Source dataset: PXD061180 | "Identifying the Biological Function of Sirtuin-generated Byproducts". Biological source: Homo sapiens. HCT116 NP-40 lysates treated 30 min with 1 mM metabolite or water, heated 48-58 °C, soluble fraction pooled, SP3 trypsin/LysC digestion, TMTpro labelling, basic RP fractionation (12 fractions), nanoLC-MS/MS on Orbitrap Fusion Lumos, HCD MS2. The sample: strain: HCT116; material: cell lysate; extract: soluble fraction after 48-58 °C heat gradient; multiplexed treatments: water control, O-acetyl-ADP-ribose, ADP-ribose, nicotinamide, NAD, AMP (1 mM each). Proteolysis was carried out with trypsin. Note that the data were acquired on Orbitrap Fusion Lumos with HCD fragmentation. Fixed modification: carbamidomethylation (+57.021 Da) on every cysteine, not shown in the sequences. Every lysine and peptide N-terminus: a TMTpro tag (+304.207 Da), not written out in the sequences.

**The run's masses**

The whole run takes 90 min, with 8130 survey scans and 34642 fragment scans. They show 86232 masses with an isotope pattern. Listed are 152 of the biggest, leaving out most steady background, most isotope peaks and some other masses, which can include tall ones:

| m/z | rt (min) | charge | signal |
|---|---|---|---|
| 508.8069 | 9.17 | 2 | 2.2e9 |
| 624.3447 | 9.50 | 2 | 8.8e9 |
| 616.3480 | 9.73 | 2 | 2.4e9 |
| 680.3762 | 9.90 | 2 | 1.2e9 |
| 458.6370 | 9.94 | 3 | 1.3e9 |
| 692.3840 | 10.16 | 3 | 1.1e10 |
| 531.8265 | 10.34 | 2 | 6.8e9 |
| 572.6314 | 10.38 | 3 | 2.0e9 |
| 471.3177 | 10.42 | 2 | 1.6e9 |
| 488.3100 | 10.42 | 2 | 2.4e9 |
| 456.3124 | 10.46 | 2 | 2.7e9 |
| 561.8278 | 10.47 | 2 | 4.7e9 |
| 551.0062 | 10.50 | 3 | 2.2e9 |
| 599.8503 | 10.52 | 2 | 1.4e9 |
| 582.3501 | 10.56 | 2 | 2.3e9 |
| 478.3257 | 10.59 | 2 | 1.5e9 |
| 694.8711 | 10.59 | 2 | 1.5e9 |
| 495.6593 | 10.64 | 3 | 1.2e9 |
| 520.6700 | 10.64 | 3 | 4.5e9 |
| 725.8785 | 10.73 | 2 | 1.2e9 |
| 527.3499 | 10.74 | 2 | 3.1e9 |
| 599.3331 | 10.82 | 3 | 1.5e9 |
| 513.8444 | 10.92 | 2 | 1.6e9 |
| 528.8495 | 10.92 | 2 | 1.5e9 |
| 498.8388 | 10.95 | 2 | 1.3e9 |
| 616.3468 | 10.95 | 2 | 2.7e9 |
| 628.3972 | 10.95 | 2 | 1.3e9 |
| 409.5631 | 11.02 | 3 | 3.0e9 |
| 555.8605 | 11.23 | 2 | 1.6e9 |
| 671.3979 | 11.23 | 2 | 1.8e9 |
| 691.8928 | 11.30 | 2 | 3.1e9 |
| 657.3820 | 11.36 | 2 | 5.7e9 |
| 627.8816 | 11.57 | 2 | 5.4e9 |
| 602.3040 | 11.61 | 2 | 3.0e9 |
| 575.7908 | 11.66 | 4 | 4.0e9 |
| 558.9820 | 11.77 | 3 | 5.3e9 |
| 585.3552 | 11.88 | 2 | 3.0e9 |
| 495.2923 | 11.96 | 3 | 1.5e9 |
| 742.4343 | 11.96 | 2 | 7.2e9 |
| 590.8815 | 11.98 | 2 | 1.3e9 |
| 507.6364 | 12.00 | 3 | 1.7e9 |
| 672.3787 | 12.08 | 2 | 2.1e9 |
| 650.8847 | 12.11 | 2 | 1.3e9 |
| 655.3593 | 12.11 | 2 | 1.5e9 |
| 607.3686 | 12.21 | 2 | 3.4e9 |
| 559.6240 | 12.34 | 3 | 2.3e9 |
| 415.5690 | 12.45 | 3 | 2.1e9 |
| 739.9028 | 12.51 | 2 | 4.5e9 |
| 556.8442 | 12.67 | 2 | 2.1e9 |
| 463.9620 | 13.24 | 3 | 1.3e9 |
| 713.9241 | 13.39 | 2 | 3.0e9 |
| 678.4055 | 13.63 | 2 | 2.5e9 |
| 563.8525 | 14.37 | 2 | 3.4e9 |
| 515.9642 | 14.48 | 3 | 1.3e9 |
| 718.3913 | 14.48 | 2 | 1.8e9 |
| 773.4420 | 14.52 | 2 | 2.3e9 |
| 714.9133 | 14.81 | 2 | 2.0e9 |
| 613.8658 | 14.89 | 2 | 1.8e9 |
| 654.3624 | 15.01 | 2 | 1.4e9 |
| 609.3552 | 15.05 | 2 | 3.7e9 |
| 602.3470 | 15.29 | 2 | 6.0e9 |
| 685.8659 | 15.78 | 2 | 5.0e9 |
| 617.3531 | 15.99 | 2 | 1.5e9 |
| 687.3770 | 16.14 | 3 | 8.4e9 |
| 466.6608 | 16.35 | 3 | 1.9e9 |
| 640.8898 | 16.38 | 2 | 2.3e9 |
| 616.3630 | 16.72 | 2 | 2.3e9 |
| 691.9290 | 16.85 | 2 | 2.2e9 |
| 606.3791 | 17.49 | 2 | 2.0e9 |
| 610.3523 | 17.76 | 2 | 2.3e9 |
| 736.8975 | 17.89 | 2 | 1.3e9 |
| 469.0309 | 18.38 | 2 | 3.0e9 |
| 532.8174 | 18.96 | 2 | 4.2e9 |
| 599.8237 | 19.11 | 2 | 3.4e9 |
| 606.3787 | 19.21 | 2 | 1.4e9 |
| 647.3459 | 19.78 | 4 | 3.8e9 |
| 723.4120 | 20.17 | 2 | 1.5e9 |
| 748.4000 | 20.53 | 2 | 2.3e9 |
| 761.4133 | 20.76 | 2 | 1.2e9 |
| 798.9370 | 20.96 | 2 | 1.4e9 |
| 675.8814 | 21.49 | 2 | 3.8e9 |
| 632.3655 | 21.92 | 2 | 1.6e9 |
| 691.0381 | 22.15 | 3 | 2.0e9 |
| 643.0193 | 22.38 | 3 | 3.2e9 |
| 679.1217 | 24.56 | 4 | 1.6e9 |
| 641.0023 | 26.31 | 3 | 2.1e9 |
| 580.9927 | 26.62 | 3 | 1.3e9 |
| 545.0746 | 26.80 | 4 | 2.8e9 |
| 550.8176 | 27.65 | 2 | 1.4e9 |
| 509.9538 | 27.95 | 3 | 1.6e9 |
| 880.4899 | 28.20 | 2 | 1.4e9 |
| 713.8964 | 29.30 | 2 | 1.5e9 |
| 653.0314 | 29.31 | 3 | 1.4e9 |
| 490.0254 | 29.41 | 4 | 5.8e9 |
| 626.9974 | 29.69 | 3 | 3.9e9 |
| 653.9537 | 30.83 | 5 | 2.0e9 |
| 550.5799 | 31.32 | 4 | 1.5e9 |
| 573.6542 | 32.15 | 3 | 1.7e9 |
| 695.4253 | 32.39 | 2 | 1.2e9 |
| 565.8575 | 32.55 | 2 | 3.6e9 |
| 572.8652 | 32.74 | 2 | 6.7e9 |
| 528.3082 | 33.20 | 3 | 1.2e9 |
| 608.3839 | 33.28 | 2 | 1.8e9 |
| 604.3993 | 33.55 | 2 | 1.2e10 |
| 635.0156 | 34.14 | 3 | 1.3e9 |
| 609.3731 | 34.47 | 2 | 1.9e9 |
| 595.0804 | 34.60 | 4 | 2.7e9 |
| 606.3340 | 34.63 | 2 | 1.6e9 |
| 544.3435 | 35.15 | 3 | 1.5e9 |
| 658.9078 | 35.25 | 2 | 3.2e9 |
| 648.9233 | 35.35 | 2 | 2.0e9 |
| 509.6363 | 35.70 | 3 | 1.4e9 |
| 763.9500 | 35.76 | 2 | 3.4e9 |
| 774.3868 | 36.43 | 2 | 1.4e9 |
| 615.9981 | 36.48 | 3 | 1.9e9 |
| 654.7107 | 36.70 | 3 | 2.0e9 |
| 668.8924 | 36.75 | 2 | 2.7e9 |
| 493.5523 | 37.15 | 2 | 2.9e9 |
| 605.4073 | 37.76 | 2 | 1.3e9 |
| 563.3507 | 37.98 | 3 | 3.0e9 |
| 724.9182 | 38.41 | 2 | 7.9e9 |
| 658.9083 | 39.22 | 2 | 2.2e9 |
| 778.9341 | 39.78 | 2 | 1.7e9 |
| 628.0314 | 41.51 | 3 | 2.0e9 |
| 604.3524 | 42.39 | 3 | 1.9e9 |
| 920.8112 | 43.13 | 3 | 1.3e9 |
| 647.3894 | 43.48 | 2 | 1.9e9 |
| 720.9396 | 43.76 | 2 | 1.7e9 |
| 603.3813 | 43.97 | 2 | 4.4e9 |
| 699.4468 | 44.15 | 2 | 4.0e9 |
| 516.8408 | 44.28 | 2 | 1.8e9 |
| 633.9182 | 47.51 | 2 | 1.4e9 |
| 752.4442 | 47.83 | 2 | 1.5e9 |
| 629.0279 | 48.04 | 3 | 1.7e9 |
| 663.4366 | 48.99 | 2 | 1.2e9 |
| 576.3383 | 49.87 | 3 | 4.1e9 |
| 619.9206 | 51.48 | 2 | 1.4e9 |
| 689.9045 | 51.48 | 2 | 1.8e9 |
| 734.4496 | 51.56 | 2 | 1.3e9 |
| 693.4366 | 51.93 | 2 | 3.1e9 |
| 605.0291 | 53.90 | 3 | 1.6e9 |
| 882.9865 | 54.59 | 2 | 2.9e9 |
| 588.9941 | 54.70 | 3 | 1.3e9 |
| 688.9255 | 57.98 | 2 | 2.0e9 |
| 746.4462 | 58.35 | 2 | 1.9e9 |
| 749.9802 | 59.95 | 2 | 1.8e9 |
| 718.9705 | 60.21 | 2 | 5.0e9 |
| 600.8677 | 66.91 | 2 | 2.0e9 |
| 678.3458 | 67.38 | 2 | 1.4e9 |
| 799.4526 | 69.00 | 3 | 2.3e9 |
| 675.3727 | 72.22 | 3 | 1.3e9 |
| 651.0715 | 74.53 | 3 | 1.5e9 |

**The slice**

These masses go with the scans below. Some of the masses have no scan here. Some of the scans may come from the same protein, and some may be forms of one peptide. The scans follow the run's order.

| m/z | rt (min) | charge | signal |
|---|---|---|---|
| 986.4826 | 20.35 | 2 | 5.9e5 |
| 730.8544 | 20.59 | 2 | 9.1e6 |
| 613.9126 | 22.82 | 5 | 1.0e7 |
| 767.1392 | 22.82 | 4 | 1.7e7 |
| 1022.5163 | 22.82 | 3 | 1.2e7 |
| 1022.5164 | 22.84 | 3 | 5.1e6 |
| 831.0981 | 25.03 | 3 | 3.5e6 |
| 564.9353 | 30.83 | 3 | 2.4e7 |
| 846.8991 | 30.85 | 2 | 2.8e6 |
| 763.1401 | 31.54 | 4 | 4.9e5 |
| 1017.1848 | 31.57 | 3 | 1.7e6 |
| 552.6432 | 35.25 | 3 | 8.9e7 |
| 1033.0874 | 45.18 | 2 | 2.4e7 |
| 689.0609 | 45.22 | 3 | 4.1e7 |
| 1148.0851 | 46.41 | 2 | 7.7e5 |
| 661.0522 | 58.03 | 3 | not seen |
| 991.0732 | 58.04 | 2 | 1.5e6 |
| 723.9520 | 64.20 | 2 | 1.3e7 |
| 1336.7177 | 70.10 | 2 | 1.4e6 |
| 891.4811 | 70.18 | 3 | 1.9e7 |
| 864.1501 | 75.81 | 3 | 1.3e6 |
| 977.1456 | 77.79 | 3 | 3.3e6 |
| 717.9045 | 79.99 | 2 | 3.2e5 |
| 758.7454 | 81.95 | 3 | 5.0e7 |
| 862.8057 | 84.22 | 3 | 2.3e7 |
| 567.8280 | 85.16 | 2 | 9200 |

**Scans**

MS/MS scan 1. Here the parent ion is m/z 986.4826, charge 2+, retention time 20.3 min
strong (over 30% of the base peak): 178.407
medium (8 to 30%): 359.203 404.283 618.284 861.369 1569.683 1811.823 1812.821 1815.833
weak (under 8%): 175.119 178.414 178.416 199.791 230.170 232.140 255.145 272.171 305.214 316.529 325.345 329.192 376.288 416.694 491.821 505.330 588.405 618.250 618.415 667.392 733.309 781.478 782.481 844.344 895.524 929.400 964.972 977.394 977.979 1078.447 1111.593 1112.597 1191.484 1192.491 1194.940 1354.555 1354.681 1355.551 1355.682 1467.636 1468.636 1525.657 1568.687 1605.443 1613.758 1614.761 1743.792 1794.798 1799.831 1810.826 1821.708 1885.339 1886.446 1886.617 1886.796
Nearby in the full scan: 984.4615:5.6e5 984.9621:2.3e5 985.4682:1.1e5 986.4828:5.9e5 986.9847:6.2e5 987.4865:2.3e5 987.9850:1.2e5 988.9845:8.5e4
Shortlist:
- VTLYNTDQDGSDSPR, probability 0.99
From: Forkhead box protein J3 (FOXJ3, Q9UPW0)
Fragment matches: 175.12 y1; 255.15 y2-NH3; 272.17 y2; 305.21 tag ion; 359.20 y3; 376.29 a1; 404.28 b1; 505.33 b2; 618.28 y6; 618.42 b3; 733.31 y7; 781.48 b4; 844.34 y8-NH3; 861.37 y8; 895.52 b5; 1111.59 b7; 1112.60 b7 isotope; 1191.48 y11; 1354.56 y12; 1354.68 b9; 1467.64 y13; 1468.64 y13 isotope; 1568.69 y14; 1613.76 b12

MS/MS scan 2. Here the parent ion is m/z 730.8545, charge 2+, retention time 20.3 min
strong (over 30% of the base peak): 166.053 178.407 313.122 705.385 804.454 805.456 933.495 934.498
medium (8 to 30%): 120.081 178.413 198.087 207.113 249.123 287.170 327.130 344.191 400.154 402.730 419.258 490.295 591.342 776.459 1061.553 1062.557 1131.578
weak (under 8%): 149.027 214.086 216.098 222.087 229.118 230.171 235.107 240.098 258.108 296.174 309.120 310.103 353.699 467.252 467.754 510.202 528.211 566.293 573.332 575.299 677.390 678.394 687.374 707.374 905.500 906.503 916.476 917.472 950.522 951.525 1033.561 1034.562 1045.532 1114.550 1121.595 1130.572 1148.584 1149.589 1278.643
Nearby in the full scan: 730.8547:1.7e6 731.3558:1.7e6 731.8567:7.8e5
Shortlist:
- NATNVEQSFM(ox), probability 0.99
From: Ras-related protein Rab-1A (RAB1A, P62820)
Fragment matches: 120.08 Imm-F; 166.05 y1; 198.09 int TN-H2O; 207.11 int SF-CO; 216.10 int TN; 229.12 int VE; 235.11 int SF; 240.10 int EQ-H2O; 249.12 y2-CH4SO; 258.11 int EQ; 313.12 y2; 400.15 y3; 419.26 b1; 490.30 b2; 510.20 y4-H2O; 528.21 y4; 573.33 b3-H2O; 591.34 b3; 677.39 a4; 687.37 b4-H2O; 705.39 b4; 776.46 a5; 804.45 b5; 905.50 a6; 916.48 b6-NH3; 917.47 b6-NH3 isotope; 933.50 b6; 1033.56 a7; 1061.55 b7; 1130.57 b8-H2O; 1148.58 b8

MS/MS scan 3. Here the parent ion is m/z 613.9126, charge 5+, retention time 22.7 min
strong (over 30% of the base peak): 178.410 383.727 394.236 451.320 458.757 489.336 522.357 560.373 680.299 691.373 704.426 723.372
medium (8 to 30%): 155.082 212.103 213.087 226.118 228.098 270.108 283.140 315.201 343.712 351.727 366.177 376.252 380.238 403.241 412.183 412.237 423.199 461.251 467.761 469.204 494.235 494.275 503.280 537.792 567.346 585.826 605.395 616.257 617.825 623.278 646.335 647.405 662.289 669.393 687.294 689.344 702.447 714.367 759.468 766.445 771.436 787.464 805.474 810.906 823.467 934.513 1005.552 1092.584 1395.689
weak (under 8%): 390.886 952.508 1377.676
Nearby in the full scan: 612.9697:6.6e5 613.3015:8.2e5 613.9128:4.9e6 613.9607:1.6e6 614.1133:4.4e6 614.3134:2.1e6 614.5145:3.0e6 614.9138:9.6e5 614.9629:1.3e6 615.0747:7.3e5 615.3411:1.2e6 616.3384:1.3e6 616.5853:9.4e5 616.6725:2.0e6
Shortlist:
- ALASGTEASSTDPGAPGGPGGAEGPM(ox)AK, probability 0.99
From: Ubiquitin-conjugating enzyme E2 S (UBE2S, Q16763)
Fragment matches: 155.08 int PG; 212.10 int PGG; 213.09 int DP; 226.12 int PGA; 270.11 int DPG; 283.14 int GAPG; 351.73 y4-CH4SO^2+; 366.18 int PGGPG; 376.25 b1; 380.24 y5-CH4SO^2+; 383.73 y4^2+; 412.18 int PGGAE; 412.24 y5^2+; 423.20 int PGGPGG; 451.32 y1; 469.20 int PGGAEG; 489.34 b2; 522.36 y2; 560.37 b3; 585.83 y10-CH4SO^2+; 605.40 y3-CH4SO; 617.83 y10^2+; 646.34 y11^2+; 647.41 b4; 669.39 y3; 691.37 y13-CH4SO^2+; 702.45 y4-CH4SO; 704.43 b5; 714.37 y13-H2O^2+; 723.37 y13^2+; 759.47 y5-CH4SO; 766.45 y4; 787.46 b6-H2O; 805.47 b6; 823.47 y5; 934.51 b7; 952.51 y6; 1005.55 b8; 1092.58 b9; 1377.68 b12-H2O; 1395.69 b12

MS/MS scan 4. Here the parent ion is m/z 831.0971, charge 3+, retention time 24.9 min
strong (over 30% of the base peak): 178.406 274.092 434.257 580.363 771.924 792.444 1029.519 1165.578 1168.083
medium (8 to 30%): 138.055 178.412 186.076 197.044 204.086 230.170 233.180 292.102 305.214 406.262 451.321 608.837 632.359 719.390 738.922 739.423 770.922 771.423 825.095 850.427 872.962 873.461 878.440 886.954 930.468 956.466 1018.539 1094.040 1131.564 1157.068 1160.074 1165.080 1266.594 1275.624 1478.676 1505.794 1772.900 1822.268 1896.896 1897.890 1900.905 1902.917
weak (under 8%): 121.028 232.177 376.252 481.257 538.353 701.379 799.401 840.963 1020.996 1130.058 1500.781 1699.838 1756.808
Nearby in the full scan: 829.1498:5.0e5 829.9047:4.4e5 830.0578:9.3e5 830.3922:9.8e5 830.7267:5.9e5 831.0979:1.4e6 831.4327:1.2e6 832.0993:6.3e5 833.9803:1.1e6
Shortlist:
- EPTSPPFRPCPEPDEK, probability 0.99
From: Semaphorin-4C (SEMA4C, Q9C0C4)
Fragment matches: 305.21 tag ion; 406.26 a1; 434.26 b1; 451.32 y1; 580.36 y2; 608.84 b8^2+; 632.36 b3; 701.38 b4-H2O; 719.39 b4; 792.44 y4; 825.10 parent-H2O^3+; 850.43 b12^2+; 878.44 y12-NH3^2+; 886.95 y12^2+; 930.47 y13^2+; 956.47 b14^2+; 1018.54 y6; 1021.00 b15^2+; 1029.52 y15^2+; 1275.62 y8; 1699.84 b12; 1772.90 y12

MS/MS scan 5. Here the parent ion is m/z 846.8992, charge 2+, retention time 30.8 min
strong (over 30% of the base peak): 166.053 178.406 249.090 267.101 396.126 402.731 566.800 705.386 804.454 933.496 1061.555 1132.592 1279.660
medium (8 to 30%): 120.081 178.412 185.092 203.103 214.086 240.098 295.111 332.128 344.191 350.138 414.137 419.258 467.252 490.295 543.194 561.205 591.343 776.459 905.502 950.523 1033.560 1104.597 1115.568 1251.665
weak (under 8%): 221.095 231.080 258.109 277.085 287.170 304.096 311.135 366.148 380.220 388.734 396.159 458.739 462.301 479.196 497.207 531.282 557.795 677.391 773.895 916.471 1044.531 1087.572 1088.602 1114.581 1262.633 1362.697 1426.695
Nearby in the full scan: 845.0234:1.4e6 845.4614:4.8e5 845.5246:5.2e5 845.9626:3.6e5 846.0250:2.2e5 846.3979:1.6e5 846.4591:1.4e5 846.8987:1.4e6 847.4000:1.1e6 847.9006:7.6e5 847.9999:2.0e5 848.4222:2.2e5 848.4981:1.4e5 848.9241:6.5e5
Relative to scan 2, the neutral mass is about 232.09 Da heavier. Recurring here: scan 2's b1, b2, b3, b4, b5, b6, b7 and y1.
Shortlist:
- NATNVEQSFMTM(ox), probability 0.99
From: Ras-related protein Rab-1A (RAB1A, P62820)
Fragment matches: 120.08 Imm-F; 166.05 y1; 203.10 y2-CH4SO; 240.10 int EQ-H2O; 249.09 y2-H2O; 258.11 int EQ; 267.10 y2; 366.15 int SFM; 419.26 b1; 462.30 a2; 490.30 b2; 591.34 b3; 677.39 a4; 705.39 b4; 776.46 a5; 804.45 b5; 905.50 a6; 916.47 b6-NH3; 933.50 b6; 1033.56 a7; 1044.53 b7-NH3; 1061.56 b7; 1426.70 b10

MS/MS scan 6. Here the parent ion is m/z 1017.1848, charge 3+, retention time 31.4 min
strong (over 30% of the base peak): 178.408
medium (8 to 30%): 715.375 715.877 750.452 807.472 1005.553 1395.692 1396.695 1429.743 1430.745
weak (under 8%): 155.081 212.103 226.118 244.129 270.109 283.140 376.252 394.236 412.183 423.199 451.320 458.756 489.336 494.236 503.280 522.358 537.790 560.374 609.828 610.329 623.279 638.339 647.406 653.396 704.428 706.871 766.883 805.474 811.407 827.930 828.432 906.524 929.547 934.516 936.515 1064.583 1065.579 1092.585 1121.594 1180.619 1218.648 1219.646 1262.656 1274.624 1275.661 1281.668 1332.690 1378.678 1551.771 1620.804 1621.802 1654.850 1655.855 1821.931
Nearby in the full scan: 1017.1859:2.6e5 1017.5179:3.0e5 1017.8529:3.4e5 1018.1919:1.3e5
Compared with scan 3, the neutral mass is about 15.99 Da lighter. Shared peaks include that scan's b5, b6, b7, b8, b9, b12, y1 and y2. Moved by the same mass, divided by the ion's charge: scan 3's y3 to 653.40, y4 to 750.45, y5 to 807.47, y6 to 936.52, y10^2+ to 609.83.
Shortlist:
- ALASGTEASSTDPGAPGGPGGAEGPMAK, probability 0.99
From: Ubiquitin-conjugating enzyme E2 S (UBE2S, Q16763)
Fragment matches: 212.10 int PGG; 226.12 int PGA; 270.11 int DPG; 283.14 int GAPG; 376.25 b1; 412.18 int PGGAE; 423.20 int PGGPGG; 451.32 y1; 489.34 b2; 522.36 y2; 560.37 b3; 609.83 y10^2+; 610.33 y10^2+ isotope; 638.34 y11^2+; 647.41 b4; 653.40 y3; 704.43 b5; 715.38 y13^2+; 715.88 y13^2+ isotope; 750.45 y4; 805.47 b6; 807.47 y5; 827.93 y16^2+; 906.52 a7; 934.52 b7; 936.52 y6; 1005.55 b8; 1064.58 y8; 1065.58 y8 isotope; 1092.59 b9; 1121.59 y9; 1218.65 y10; 1219.65 y10 isotope; 1262.66 b11-H2O; 1275.66 y11; 1332.69 y12; 1395.69 b12; 1396.70 b12 isotope; 1429.74 y13; 1430.75 y13 isotope; 1620.80 b15; 1621.80 b15 isotope; 1654.85 y16; 1655.86 y16 isotope

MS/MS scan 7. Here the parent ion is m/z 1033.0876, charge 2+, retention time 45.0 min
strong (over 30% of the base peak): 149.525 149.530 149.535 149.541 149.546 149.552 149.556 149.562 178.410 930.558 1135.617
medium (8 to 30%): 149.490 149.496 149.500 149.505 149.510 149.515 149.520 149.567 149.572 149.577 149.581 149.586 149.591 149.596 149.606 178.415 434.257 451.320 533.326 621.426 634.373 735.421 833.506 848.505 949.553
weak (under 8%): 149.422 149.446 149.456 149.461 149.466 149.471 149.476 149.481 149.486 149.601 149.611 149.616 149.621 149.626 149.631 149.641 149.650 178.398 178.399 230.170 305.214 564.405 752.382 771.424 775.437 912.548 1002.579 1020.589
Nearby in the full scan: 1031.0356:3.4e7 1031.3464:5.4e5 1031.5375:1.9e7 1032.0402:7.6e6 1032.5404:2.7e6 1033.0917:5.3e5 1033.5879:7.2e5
Shortlist:
- EVTTLTADPPDGIK, probability 0.99
From: Ubiquitin-conjugating enzyme E2 S (UBE2S, Q16763)
Fragment matches: 305.21 tag ion; 434.26 b1; 451.32 y1; 533.33 b2; 564.41 y2; 621.43 y3; 634.37 b3; 735.42 b4; 833.51 y5; 848.51 b5; 912.55 y6-H2O; 930.56 y6; 949.55 b6; 1002.58 b7-H2O; 1020.59 b7; 1135.62 b8

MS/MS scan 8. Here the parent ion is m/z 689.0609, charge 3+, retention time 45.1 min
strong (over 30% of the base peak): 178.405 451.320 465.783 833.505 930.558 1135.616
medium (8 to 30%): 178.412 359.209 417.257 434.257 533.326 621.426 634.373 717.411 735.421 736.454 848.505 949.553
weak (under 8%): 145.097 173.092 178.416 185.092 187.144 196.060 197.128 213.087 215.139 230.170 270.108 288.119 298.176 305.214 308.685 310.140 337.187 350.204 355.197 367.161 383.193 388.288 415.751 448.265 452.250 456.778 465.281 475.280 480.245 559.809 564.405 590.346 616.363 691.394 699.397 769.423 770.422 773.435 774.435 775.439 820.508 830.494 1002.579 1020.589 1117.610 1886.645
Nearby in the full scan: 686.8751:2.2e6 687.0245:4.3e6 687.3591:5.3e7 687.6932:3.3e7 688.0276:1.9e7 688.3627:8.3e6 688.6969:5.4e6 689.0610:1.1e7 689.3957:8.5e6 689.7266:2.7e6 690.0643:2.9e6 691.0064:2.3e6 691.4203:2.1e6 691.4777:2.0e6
Same neutral mass as scan 7, in a different charge state and at about the same time. The peaks in common include that scan's b6, b7, b8, y1, y2, y3, y5 and y6.
Shortlist:
- EVTTLTADPPDGIK, probability 0.99
From: Ubiquitin-conjugating enzyme E2 S (UBE2S, Q16763)
Fragment matches: 145.10 int TA-CO; 173.09 int TA; 185.09 int DP-CO; 187.14 int TL-CO; 197.13 int TL-H2O; 213.09 int DP; 215.14 int TL; 270.11 int PDG; 288.12 int TAD; 305.21 tag ion; 310.14 int DPP; 367.16 int PPDG; 383.19 int PDGI; 417.26 y5^2+; 434.26 b1; 451.32 y1; 456.78 y6-H2O^2+; 465.78 y6^2+; 480.25 int PPDGI; 533.33 b2; 564.41 y2; 616.36 b3-H2O; 621.43 y3; 634.37 b3; 717.41 b4-H2O; 735.42 b4; 736.45 y4; 820.51 a5; 830.49 b5-H2O; 833.51 y5; 848.51 b5; 930.56 y6; 949.55 b6; 1002.58 b7-H2O; 1020.59 b7; 1117.61 b8-H2O; 1135.62 b8

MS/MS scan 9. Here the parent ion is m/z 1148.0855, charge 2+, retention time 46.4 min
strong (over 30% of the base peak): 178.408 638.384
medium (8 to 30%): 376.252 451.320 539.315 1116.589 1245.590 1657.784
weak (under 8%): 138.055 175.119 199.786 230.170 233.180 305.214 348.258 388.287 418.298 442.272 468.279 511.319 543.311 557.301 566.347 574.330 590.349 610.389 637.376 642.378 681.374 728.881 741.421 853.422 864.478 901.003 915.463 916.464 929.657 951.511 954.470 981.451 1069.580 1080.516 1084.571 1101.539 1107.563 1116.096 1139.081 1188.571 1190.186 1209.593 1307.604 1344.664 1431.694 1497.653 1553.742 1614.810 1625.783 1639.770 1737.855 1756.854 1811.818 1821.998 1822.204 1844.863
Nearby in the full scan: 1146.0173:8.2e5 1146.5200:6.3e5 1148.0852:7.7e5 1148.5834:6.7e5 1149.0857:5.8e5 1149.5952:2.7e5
Shortlist:
- AYVPESVGSFTGDDDK, probability 0.99
From: Semaphorin-4C (SEMA4C, Q9C0C4)
Fragment matches: 305.21 tag ion; 348.26 a1; 376.25 b1; 451.32 y1; 511.32 a2; 539.32 b2; 566.35 y2; 610.39 a3; 638.38 b3; 681.37 y3; 853.42 y5; 864.48 b5; 951.51 b6; 954.47 y6; 1101.54 y7; 1139.08 parent-H2O^2+; 1188.57 y8; 1245.59 y9; 1344.66 y10; 1431.69 y11; 1614.81 b13; 1639.77 y13-H2O; 1657.78 y13; 1756.85 y14; 1844.86 b15

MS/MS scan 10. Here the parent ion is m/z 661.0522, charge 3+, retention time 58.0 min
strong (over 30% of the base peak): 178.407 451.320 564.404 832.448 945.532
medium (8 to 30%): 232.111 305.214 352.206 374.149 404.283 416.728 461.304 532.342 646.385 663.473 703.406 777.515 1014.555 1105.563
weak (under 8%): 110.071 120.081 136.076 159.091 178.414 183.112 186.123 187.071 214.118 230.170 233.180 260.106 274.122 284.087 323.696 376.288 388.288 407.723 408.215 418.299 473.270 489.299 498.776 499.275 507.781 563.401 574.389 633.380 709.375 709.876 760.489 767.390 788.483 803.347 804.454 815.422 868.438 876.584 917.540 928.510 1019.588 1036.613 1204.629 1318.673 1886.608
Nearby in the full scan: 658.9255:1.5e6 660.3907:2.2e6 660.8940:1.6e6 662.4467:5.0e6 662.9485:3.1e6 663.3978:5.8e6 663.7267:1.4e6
Shortlist:
- VGANGEICVNVLK, probability 0.99
From: Ubiquitin-conjugating enzyme E2 S (UBE2S, Q16763)
Fragment matches: 186.12 int VN-CO; 187.07 int GE; 214.12 int VN; 232.11 int CV-CO; 260.11 int CV; 274.12 int IC; 305.21 tag ion; 374.15 int CVN; 376.29 a1; 404.28 b1; 451.32 y1; 461.30 b2; 532.34 b3; 564.40 y2; 646.39 b4; 663.47 y3; 703.41 b5; 760.49 y4-NH3; 777.52 y4; 804.45 a6; 815.42 b6-NH3; 832.45 b6; 876.58 y5; 917.54 a7; 928.51 b7-NH3; 945.53 b7; 1019.59 y6-NH3; 1036.61 y6; 1105.56 b8; 1204.63 b9; 1318.67 b10

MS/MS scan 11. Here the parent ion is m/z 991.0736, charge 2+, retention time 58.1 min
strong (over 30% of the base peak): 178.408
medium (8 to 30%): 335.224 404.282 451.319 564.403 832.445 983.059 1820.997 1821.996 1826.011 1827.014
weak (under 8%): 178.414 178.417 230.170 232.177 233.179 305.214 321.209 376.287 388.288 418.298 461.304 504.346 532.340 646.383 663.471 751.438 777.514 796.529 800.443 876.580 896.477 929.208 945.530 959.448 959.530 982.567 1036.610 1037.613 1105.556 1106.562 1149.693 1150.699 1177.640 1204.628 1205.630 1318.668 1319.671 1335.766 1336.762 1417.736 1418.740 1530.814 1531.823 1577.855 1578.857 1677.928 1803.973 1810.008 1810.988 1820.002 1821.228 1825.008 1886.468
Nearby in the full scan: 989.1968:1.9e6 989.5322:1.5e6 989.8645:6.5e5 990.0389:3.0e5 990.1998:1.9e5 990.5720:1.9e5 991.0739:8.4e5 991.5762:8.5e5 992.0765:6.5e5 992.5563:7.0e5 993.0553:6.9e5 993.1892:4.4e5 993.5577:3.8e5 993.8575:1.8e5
Same neutral mass as scan 10, at another charge and at about the same time. Recurring here: that scan's b9, b10, y1, y2, y3, y4, y5 and y6.
Shortlist:
- VGANGEICVNVLK, probability 0.99
From: Ubiquitin-conjugating enzyme E2 S (UBE2S, Q16763)
Fragment matches: 305.21 tag ion; 376.29 a1; 404.28 b1; 451.32 y1; 461.30 b2; 504.35 a3; 532.34 b3; 564.40 y2; 646.38 b4; 663.47 y3; 777.51 y4; 832.45 b6; 876.58 y5; 945.53 b7; 1036.61 y6; 1037.61 y6 isotope; 1105.56 b8; 1106.56 b8 isotope; 1149.69 y7; 1204.63 b9; 1318.67 b10; 1335.77 y9; 1417.74 b11; 1530.81 b12; 1577.86 y12

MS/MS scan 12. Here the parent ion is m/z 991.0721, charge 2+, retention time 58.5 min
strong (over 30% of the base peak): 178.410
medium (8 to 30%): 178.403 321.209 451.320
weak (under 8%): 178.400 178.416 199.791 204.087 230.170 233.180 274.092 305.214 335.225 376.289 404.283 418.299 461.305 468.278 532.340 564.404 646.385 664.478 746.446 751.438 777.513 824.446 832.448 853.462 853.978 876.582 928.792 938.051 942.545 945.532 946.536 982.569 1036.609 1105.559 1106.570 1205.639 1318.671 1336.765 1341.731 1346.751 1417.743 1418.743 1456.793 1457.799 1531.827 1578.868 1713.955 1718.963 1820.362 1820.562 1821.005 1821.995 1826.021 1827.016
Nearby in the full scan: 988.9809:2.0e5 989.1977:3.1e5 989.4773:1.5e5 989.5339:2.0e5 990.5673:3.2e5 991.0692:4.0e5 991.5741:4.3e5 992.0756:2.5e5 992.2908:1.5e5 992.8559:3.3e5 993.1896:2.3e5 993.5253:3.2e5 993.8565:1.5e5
The same precursor as scan 11 and at about the same time. Shared peaks include that scan's b8, b10, b11, y1, y2, y4, y5 and y6.
Shortlist:
- VGANGEICVNVLK, probability 0.90
From: Ubiquitin-conjugating enzyme E2 S (UBE2S, Q16763)
Fragment matches: 305.21 tag ion; 376.29 a1; 404.28 b1; 451.32 y1; 461.31 b2; 532.34 b3; 564.40 y2; 646.39 b4; 777.51 y4; 832.45 b6; 876.58 y5; 945.53 b7; 982.57 parent-NH3^2+; 1036.61 y6; 1105.56 b8; 1106.57 b8 isotope; 1318.67 b10; 1417.74 b11; 1418.74 b11 isotope

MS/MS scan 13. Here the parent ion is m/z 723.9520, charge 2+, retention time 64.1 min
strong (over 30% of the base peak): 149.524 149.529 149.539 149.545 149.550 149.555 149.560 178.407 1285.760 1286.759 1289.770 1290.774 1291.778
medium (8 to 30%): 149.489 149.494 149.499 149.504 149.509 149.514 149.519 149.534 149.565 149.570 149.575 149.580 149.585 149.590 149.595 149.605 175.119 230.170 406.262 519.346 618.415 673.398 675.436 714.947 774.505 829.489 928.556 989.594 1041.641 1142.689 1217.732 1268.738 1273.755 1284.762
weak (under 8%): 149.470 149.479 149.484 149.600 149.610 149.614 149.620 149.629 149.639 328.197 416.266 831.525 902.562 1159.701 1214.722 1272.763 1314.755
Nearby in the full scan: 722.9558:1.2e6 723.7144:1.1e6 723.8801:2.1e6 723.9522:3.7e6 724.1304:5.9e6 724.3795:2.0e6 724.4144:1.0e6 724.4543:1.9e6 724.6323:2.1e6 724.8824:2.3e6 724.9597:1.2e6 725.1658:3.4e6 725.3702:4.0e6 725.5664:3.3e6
Shortlist:
- TLVGVGASLGLR, probability 0.99
From: Thymidine phosphorylase (TYMP, P19971)
Fragment matches: 175.12 y1; 328.20 y3-NH3; 406.26 b1; 519.35 b2; 618.42 b3; 673.40 y7; 675.44 b4; 714.95 parent-H2O^2+; 774.51 b5; 829.49 y9; 831.53 b6; 902.56 b7; 928.56 y10; 989.59 b8; 1041.64 y11; 1159.70 b10

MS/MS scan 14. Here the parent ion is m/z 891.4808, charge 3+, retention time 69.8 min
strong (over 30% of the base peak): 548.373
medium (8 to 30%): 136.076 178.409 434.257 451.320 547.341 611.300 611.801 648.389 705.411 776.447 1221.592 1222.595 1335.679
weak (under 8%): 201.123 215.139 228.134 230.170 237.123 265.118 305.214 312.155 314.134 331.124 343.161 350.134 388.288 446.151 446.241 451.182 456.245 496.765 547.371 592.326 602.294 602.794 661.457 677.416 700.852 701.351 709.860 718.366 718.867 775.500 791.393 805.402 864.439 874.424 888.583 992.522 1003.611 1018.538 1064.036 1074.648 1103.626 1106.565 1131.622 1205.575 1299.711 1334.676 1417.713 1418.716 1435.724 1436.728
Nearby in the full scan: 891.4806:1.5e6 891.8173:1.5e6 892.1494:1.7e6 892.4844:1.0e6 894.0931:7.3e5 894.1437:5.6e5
Shortlist:
- EITQDTNDITYADLNLPK, probability 0.99
From: Tyrosine-protein phosphatase non-receptor type substrate 1 (SIRPA, P78324)
Fragment matches: 136.08 Imm-Y; 215.14 int IT; 228.13 int LN; 237.12 int TY-CO; 265.12 int TY; 305.21 tag ion; 331.12 int DTN; 343.16 int NDI; 350.13 int YAD; 434.26 b1; 446.15 int DTND; 451.18 int TYAD; 451.32 y1; 456.25 int DLNL; 547.34 b2; 548.37 y2; 648.39 b3; 661.46 y3; 775.50 y4; 776.45 b4; 888.58 y5; 992.52 b6; 1003.61 y6; 1074.65 y7; 1106.57 b7; 1221.59 b8; 1222.60 b8 isotope; 1334.68 b9; 1417.71 b10-H2O; 1418.72 b10-H2O isotope; 1435.72 b10; 1436.73 b10 isotope

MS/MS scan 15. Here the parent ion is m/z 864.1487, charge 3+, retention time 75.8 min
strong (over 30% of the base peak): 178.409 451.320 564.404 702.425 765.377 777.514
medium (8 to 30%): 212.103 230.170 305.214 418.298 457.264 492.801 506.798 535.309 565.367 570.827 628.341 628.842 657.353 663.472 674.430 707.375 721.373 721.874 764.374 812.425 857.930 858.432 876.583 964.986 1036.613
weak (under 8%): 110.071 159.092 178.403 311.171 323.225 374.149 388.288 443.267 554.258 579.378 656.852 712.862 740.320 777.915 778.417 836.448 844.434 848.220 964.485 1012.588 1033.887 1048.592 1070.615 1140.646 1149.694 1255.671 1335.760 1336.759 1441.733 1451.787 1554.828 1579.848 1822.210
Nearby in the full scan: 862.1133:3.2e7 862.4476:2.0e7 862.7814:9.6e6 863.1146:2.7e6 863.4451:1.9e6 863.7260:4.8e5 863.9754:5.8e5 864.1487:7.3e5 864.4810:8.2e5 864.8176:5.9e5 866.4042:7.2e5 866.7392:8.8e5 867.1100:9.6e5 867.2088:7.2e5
Against scan 10, this peptide measures about 609.29 Da heavier. Shared peaks include scan 10's y1, y2, y3, y4, y5 and y6. Moved by the same mass: that scan's b4 to 1255.67 (b9 here), b6 to 1441.73 (b11 here), b7 to 1554.83 (b12 here).
Shortlist:
- IFHPNVGAN(deam)GEICVNVLK, probability 0.99
From: Ubiquitin-conjugating enzyme E2 S (UBE2S, Q16763)
Fragment matches: 110.07 Imm-H; 212.10 int PN; 305.21 tag ion; 311.17 int PNV; 374.15 int CVN; 418.30 b1; 451.32 y1; 457.26 b5^2+; 506.80 b6^2+; 535.31 b7^2+; 554.26 int PNVGAN(deam); 564.40 y2; 565.37 b2; 570.83 b8^2+; 628.34 b9^2+; 628.84 b9^2+ isotope; 656.85 b10^2+; 663.47 y3; 674.43 a3; 702.43 b3; 712.86 b11-NH3^2+; 721.37 b11^2+; 721.87 b11^2+ isotope; 777.51 y4; 777.92 b12^2+; 778.42 b12^2+ isotope; 857.93 b13^2+; 858.43 b13^2+ isotope; 876.58 y5; 964.49 b15^2+; 1012.59 b6; 1036.61 y6; 1140.65 b8; 1149.69 y7; 1255.67 b9; 1335.76 y9; 1336.76 y9 isotope; 1441.73 b11; 1554.83 b12

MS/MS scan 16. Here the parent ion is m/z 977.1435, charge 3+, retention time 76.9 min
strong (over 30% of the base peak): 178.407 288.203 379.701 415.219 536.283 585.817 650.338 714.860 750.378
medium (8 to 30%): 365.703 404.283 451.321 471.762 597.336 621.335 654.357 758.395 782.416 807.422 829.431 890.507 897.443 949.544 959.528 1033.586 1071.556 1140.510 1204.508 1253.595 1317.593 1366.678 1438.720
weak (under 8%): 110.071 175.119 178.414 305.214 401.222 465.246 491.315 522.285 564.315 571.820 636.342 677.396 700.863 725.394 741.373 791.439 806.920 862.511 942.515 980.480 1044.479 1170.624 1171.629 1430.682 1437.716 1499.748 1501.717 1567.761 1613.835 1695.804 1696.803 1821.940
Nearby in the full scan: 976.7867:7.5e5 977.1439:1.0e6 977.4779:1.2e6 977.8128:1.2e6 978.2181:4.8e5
Shortlist:
- CVGHALEVEEALLCM(ox)DGAGPPDLR, probability 0.99
From: Thymidine phosphorylase (TYMP, P19971)
Fragment matches: 110.07 Imm-H; 175.12 y1; 288.20 y2; 305.21 tag ion; 379.70 b4^2+; 415.22 b5^2+; 465.25 b1; 471.76 b6^2+; 536.28 b7^2+; 564.32 b2; 585.82 b8^2+; 597.34 y5; 621.34 b3; 636.34 y6-H2O; 650.34 b9^2+; 654.36 y6; 714.86 b10^2+; 725.39 y7; 741.37 b11-H2O^2+; 750.38 b11^2+; 758.40 b4; 782.42 y8; 806.92 b12^2+; 807.42 b12^2+ isotope; 829.43 b5; 897.44 y9; 942.52 b6; 980.48 y10-CH4SO; 1044.48 y10; 1071.56 b7; 1140.51 y11-CH4SO; 1170.62 b8; 1171.63 b8 isotope; 1204.51 y11; 1253.60 y12-CH4SO; 1317.59 y12; 1366.68 y13-CH4SO; 1430.68 y13; 1437.72 y14-CH4SO; 1438.72 y14-CH4SO isotope; 1499.75 b11; 1501.72 y14; 1695.80 y16-CH4SO; 1696.80 y16-CH4SO isotope

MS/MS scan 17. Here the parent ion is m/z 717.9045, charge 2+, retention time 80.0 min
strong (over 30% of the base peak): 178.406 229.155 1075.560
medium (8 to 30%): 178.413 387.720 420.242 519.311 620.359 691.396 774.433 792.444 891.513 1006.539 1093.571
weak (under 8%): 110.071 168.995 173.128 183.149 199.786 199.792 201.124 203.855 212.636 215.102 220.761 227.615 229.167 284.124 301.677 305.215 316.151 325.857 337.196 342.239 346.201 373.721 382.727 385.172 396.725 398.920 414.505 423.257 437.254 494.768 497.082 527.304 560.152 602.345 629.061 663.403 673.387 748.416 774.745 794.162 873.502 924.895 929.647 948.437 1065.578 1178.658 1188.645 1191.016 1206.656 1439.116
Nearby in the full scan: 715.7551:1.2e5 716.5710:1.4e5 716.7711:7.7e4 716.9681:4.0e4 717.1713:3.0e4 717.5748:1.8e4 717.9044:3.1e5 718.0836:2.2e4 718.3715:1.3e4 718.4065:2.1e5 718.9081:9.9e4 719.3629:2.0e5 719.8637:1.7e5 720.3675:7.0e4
Shortlist:
- DVTATVDSLPL, probability 0.99
From: Thymidine phosphorylase (TYMP, P19971)
Fragment matches: 173.13 int VT-CO; 201.12 int VT; 215.10 int VD; 229.16 y2; 305.22 tag ion; 316.15 int TVD; 342.24 y3; 420.24 b1; 519.31 b2; 602.35 b3-H2O; 620.36 b3; 663.40 a4; 673.39 b4-H2O; 691.40 b4; 774.43 b5-H2O; 792.44 b5; 873.50 b6-H2O; 891.51 b6; 1006.54 b7; 1065.58 a8; 1075.56 b8-H2O; 1093.57 b8; 1178.66 a9; 1188.65 b9-H2O; 1206.66 b9

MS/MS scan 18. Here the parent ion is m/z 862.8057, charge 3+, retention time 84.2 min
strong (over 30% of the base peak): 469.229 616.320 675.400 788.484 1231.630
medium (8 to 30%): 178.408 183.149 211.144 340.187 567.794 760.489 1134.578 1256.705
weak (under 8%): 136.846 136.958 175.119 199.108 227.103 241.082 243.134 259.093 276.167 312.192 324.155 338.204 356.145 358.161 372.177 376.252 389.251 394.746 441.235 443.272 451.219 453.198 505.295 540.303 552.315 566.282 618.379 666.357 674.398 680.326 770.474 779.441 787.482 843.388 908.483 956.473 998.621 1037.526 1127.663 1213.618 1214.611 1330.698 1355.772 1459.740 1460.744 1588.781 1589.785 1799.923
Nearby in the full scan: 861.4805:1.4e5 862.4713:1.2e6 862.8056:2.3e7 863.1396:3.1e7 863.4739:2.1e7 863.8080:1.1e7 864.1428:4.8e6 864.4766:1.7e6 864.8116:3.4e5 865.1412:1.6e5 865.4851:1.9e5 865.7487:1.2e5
Shortlist:
- AELGIPLEEVPPEEINYLTR, probability 0.99
From: Isopentenyl-diphosphate Delta-isomerase 1 (IDI1, Q13907)
Fragment matches: 175.12 y1; 183.15 int IP-CO; 199.11 int PE-CO; 211.14 int IP; 227.10 int PE; 241.08 int EE-H2O; 243.13 int EL; 259.09 int EE; 276.17 y2; 324.16 int PPE; 340.19 int PLE; 356.15 int PEE; 358.16 int EEV; 372.18 int LEE; 376.25 b1; 389.25 y3; 453.20 int PPEE; 469.23 int PLEE; 505.30 b2; 552.32 y4; 566.28 int PPEEI; 567.79 y9^2+; 616.32 y10^2+; 618.38 b3; 666.36 y5; 675.40 b4; 680.33 int PPEEIN; 760.49 a5; 770.47 b5-H2O; 779.44 y6; 788.48 b5; 908.48 y7; 998.62 b7; 1037.53 y8; 1127.66 b8; 1134.58 y9; 1213.62 y10-H2O; 1214.61 y10-NH3; 1231.63 y10; 1256.71 b9; 1330.70 y11; 1355.77 b10; 1459.74 y12; 1460.74 y12 isotope; 1588.78 y13; 1589.79 y13 isotope

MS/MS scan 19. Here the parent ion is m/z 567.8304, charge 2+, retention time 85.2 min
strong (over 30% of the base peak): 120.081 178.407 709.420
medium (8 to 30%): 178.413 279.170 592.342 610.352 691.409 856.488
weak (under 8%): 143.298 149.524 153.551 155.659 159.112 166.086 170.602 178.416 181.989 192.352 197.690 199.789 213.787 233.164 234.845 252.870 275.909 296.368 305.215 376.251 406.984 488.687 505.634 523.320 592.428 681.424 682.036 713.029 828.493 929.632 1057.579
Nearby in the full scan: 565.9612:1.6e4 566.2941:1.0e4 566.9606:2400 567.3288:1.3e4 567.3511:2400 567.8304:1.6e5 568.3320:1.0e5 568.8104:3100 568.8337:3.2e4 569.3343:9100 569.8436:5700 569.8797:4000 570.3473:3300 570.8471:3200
Shortlist:
- AFSVFLF, probability 0.99
From: Isopentenyl-diphosphate Delta-isomerase 1 (IDI1, Q13907)
Fragment matches: 120.08 Imm-F; 166.09 y1; 279.17 y2; 305.22 tag ion; 376.25 b1; 523.32 b2; 592.34 b3-H2O; 610.35 b3; 681.42 a4; 691.41 b4-H2O; 709.42 b4; 828.49 a5; 856.49 b5

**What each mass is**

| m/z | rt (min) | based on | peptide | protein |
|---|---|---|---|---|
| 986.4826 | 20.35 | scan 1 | VTLYNTDQDGSDSPR | FOXJ3 |
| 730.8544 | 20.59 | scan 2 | NATNVEQSFM(ox) | RAB1A |
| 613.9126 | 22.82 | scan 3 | ALASGTEASSTDPGAPGGPGGAEGPM(ox)AK | UBE2S |
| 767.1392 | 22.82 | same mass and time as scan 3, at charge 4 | ALASGTEASSTDPGAPGGPGGAEGPM(ox)AK | UBE2S |
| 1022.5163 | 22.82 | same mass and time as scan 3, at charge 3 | ALASGTEASSTDPGAPGGPGGAEGPM(ox)AK | UBE2S |
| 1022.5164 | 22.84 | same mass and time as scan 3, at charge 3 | ALASGTEASSTDPGAPGGPGGAEGPM(ox)AK | UBE2S |
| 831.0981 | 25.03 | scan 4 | EPTSPPFRPCPEPDEK | SEMA4C |
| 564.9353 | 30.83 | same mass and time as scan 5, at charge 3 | NATNVEQSFMTM(ox) | RAB1A |
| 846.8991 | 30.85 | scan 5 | NATNVEQSFMTM(ox) | RAB1A |
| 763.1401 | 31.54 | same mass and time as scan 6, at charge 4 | ALASGTEASSTDPGAPGGPGGAEGPMAK | UBE2S |
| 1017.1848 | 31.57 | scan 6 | ALASGTEASSTDPGAPGGPGGAEGPMAK | UBE2S |
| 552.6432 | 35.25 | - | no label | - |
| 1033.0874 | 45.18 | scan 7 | EVTTLTADPPDGIK | UBE2S |
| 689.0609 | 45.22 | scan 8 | EVTTLTADPPDGIK | UBE2S |
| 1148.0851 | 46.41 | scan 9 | AYVPESVGSFTGDDDK | SEMA4C |
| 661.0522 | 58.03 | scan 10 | VGANGEICVNVLK | UBE2S |
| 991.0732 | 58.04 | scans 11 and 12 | VGANGEICVNVLK | UBE2S |
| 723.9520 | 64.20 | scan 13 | TLVGVGASLGLR | TYMP |
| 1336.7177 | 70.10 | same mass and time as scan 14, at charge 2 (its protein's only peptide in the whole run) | EITQDTNDITYADLNLPK | SIRPA (rests on one peptide) |
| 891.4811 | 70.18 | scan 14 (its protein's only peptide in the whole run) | EITQDTNDITYADLNLPK | SIRPA (rests on one peptide) |
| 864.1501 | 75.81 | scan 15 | IFHPNVGAN(deam)GEICVNVLK | UBE2S |
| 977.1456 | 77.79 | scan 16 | CVGHALEVEEALLCM(ox)DGAGPPDLR | TYMP |
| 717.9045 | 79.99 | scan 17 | DVTATVDSLPL | TYMP |
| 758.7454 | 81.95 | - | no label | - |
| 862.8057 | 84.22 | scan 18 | AELGIPLEEVPPEEINYLTR | IDI1 |
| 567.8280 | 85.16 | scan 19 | AFSVFLF | IDI1 |

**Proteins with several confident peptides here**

- Scans 2 and 5: 2 peptides of Ras-related protein Rab-1A (RAB1A, P62820). These scans cover residues 157-168 of its 205 residues.
- Scans 3, 6, 7, 8, 10, 11, 12 and 15: 4 peptides of Ubiquitin-conjugating enzyme E2 S (UBE2S, Q16763). These scans cover residues 19-32, 83-100 and 170-197 of its 222 residues.
- Scans 4 and 9: 2 peptides of Semaphorin-4C (SEMA4C, Q9C0C4). These scans cover residues 219-234 and 714-729 of its 833 residues.
- Scans 13, 16 and 17: 3 peptides of Thymidine phosphorylase (TYMP, P19971). These scans cover residues 203-213, 254-265 and 280-303 of its 482 residues.
- Scans 18 and 19: 2 peptides of Isopentenyl-diphosphate Delta-isomerase 1 (IDI1, Q13907). These scans cover residues 53-59 and 114-133 of its 227 residues.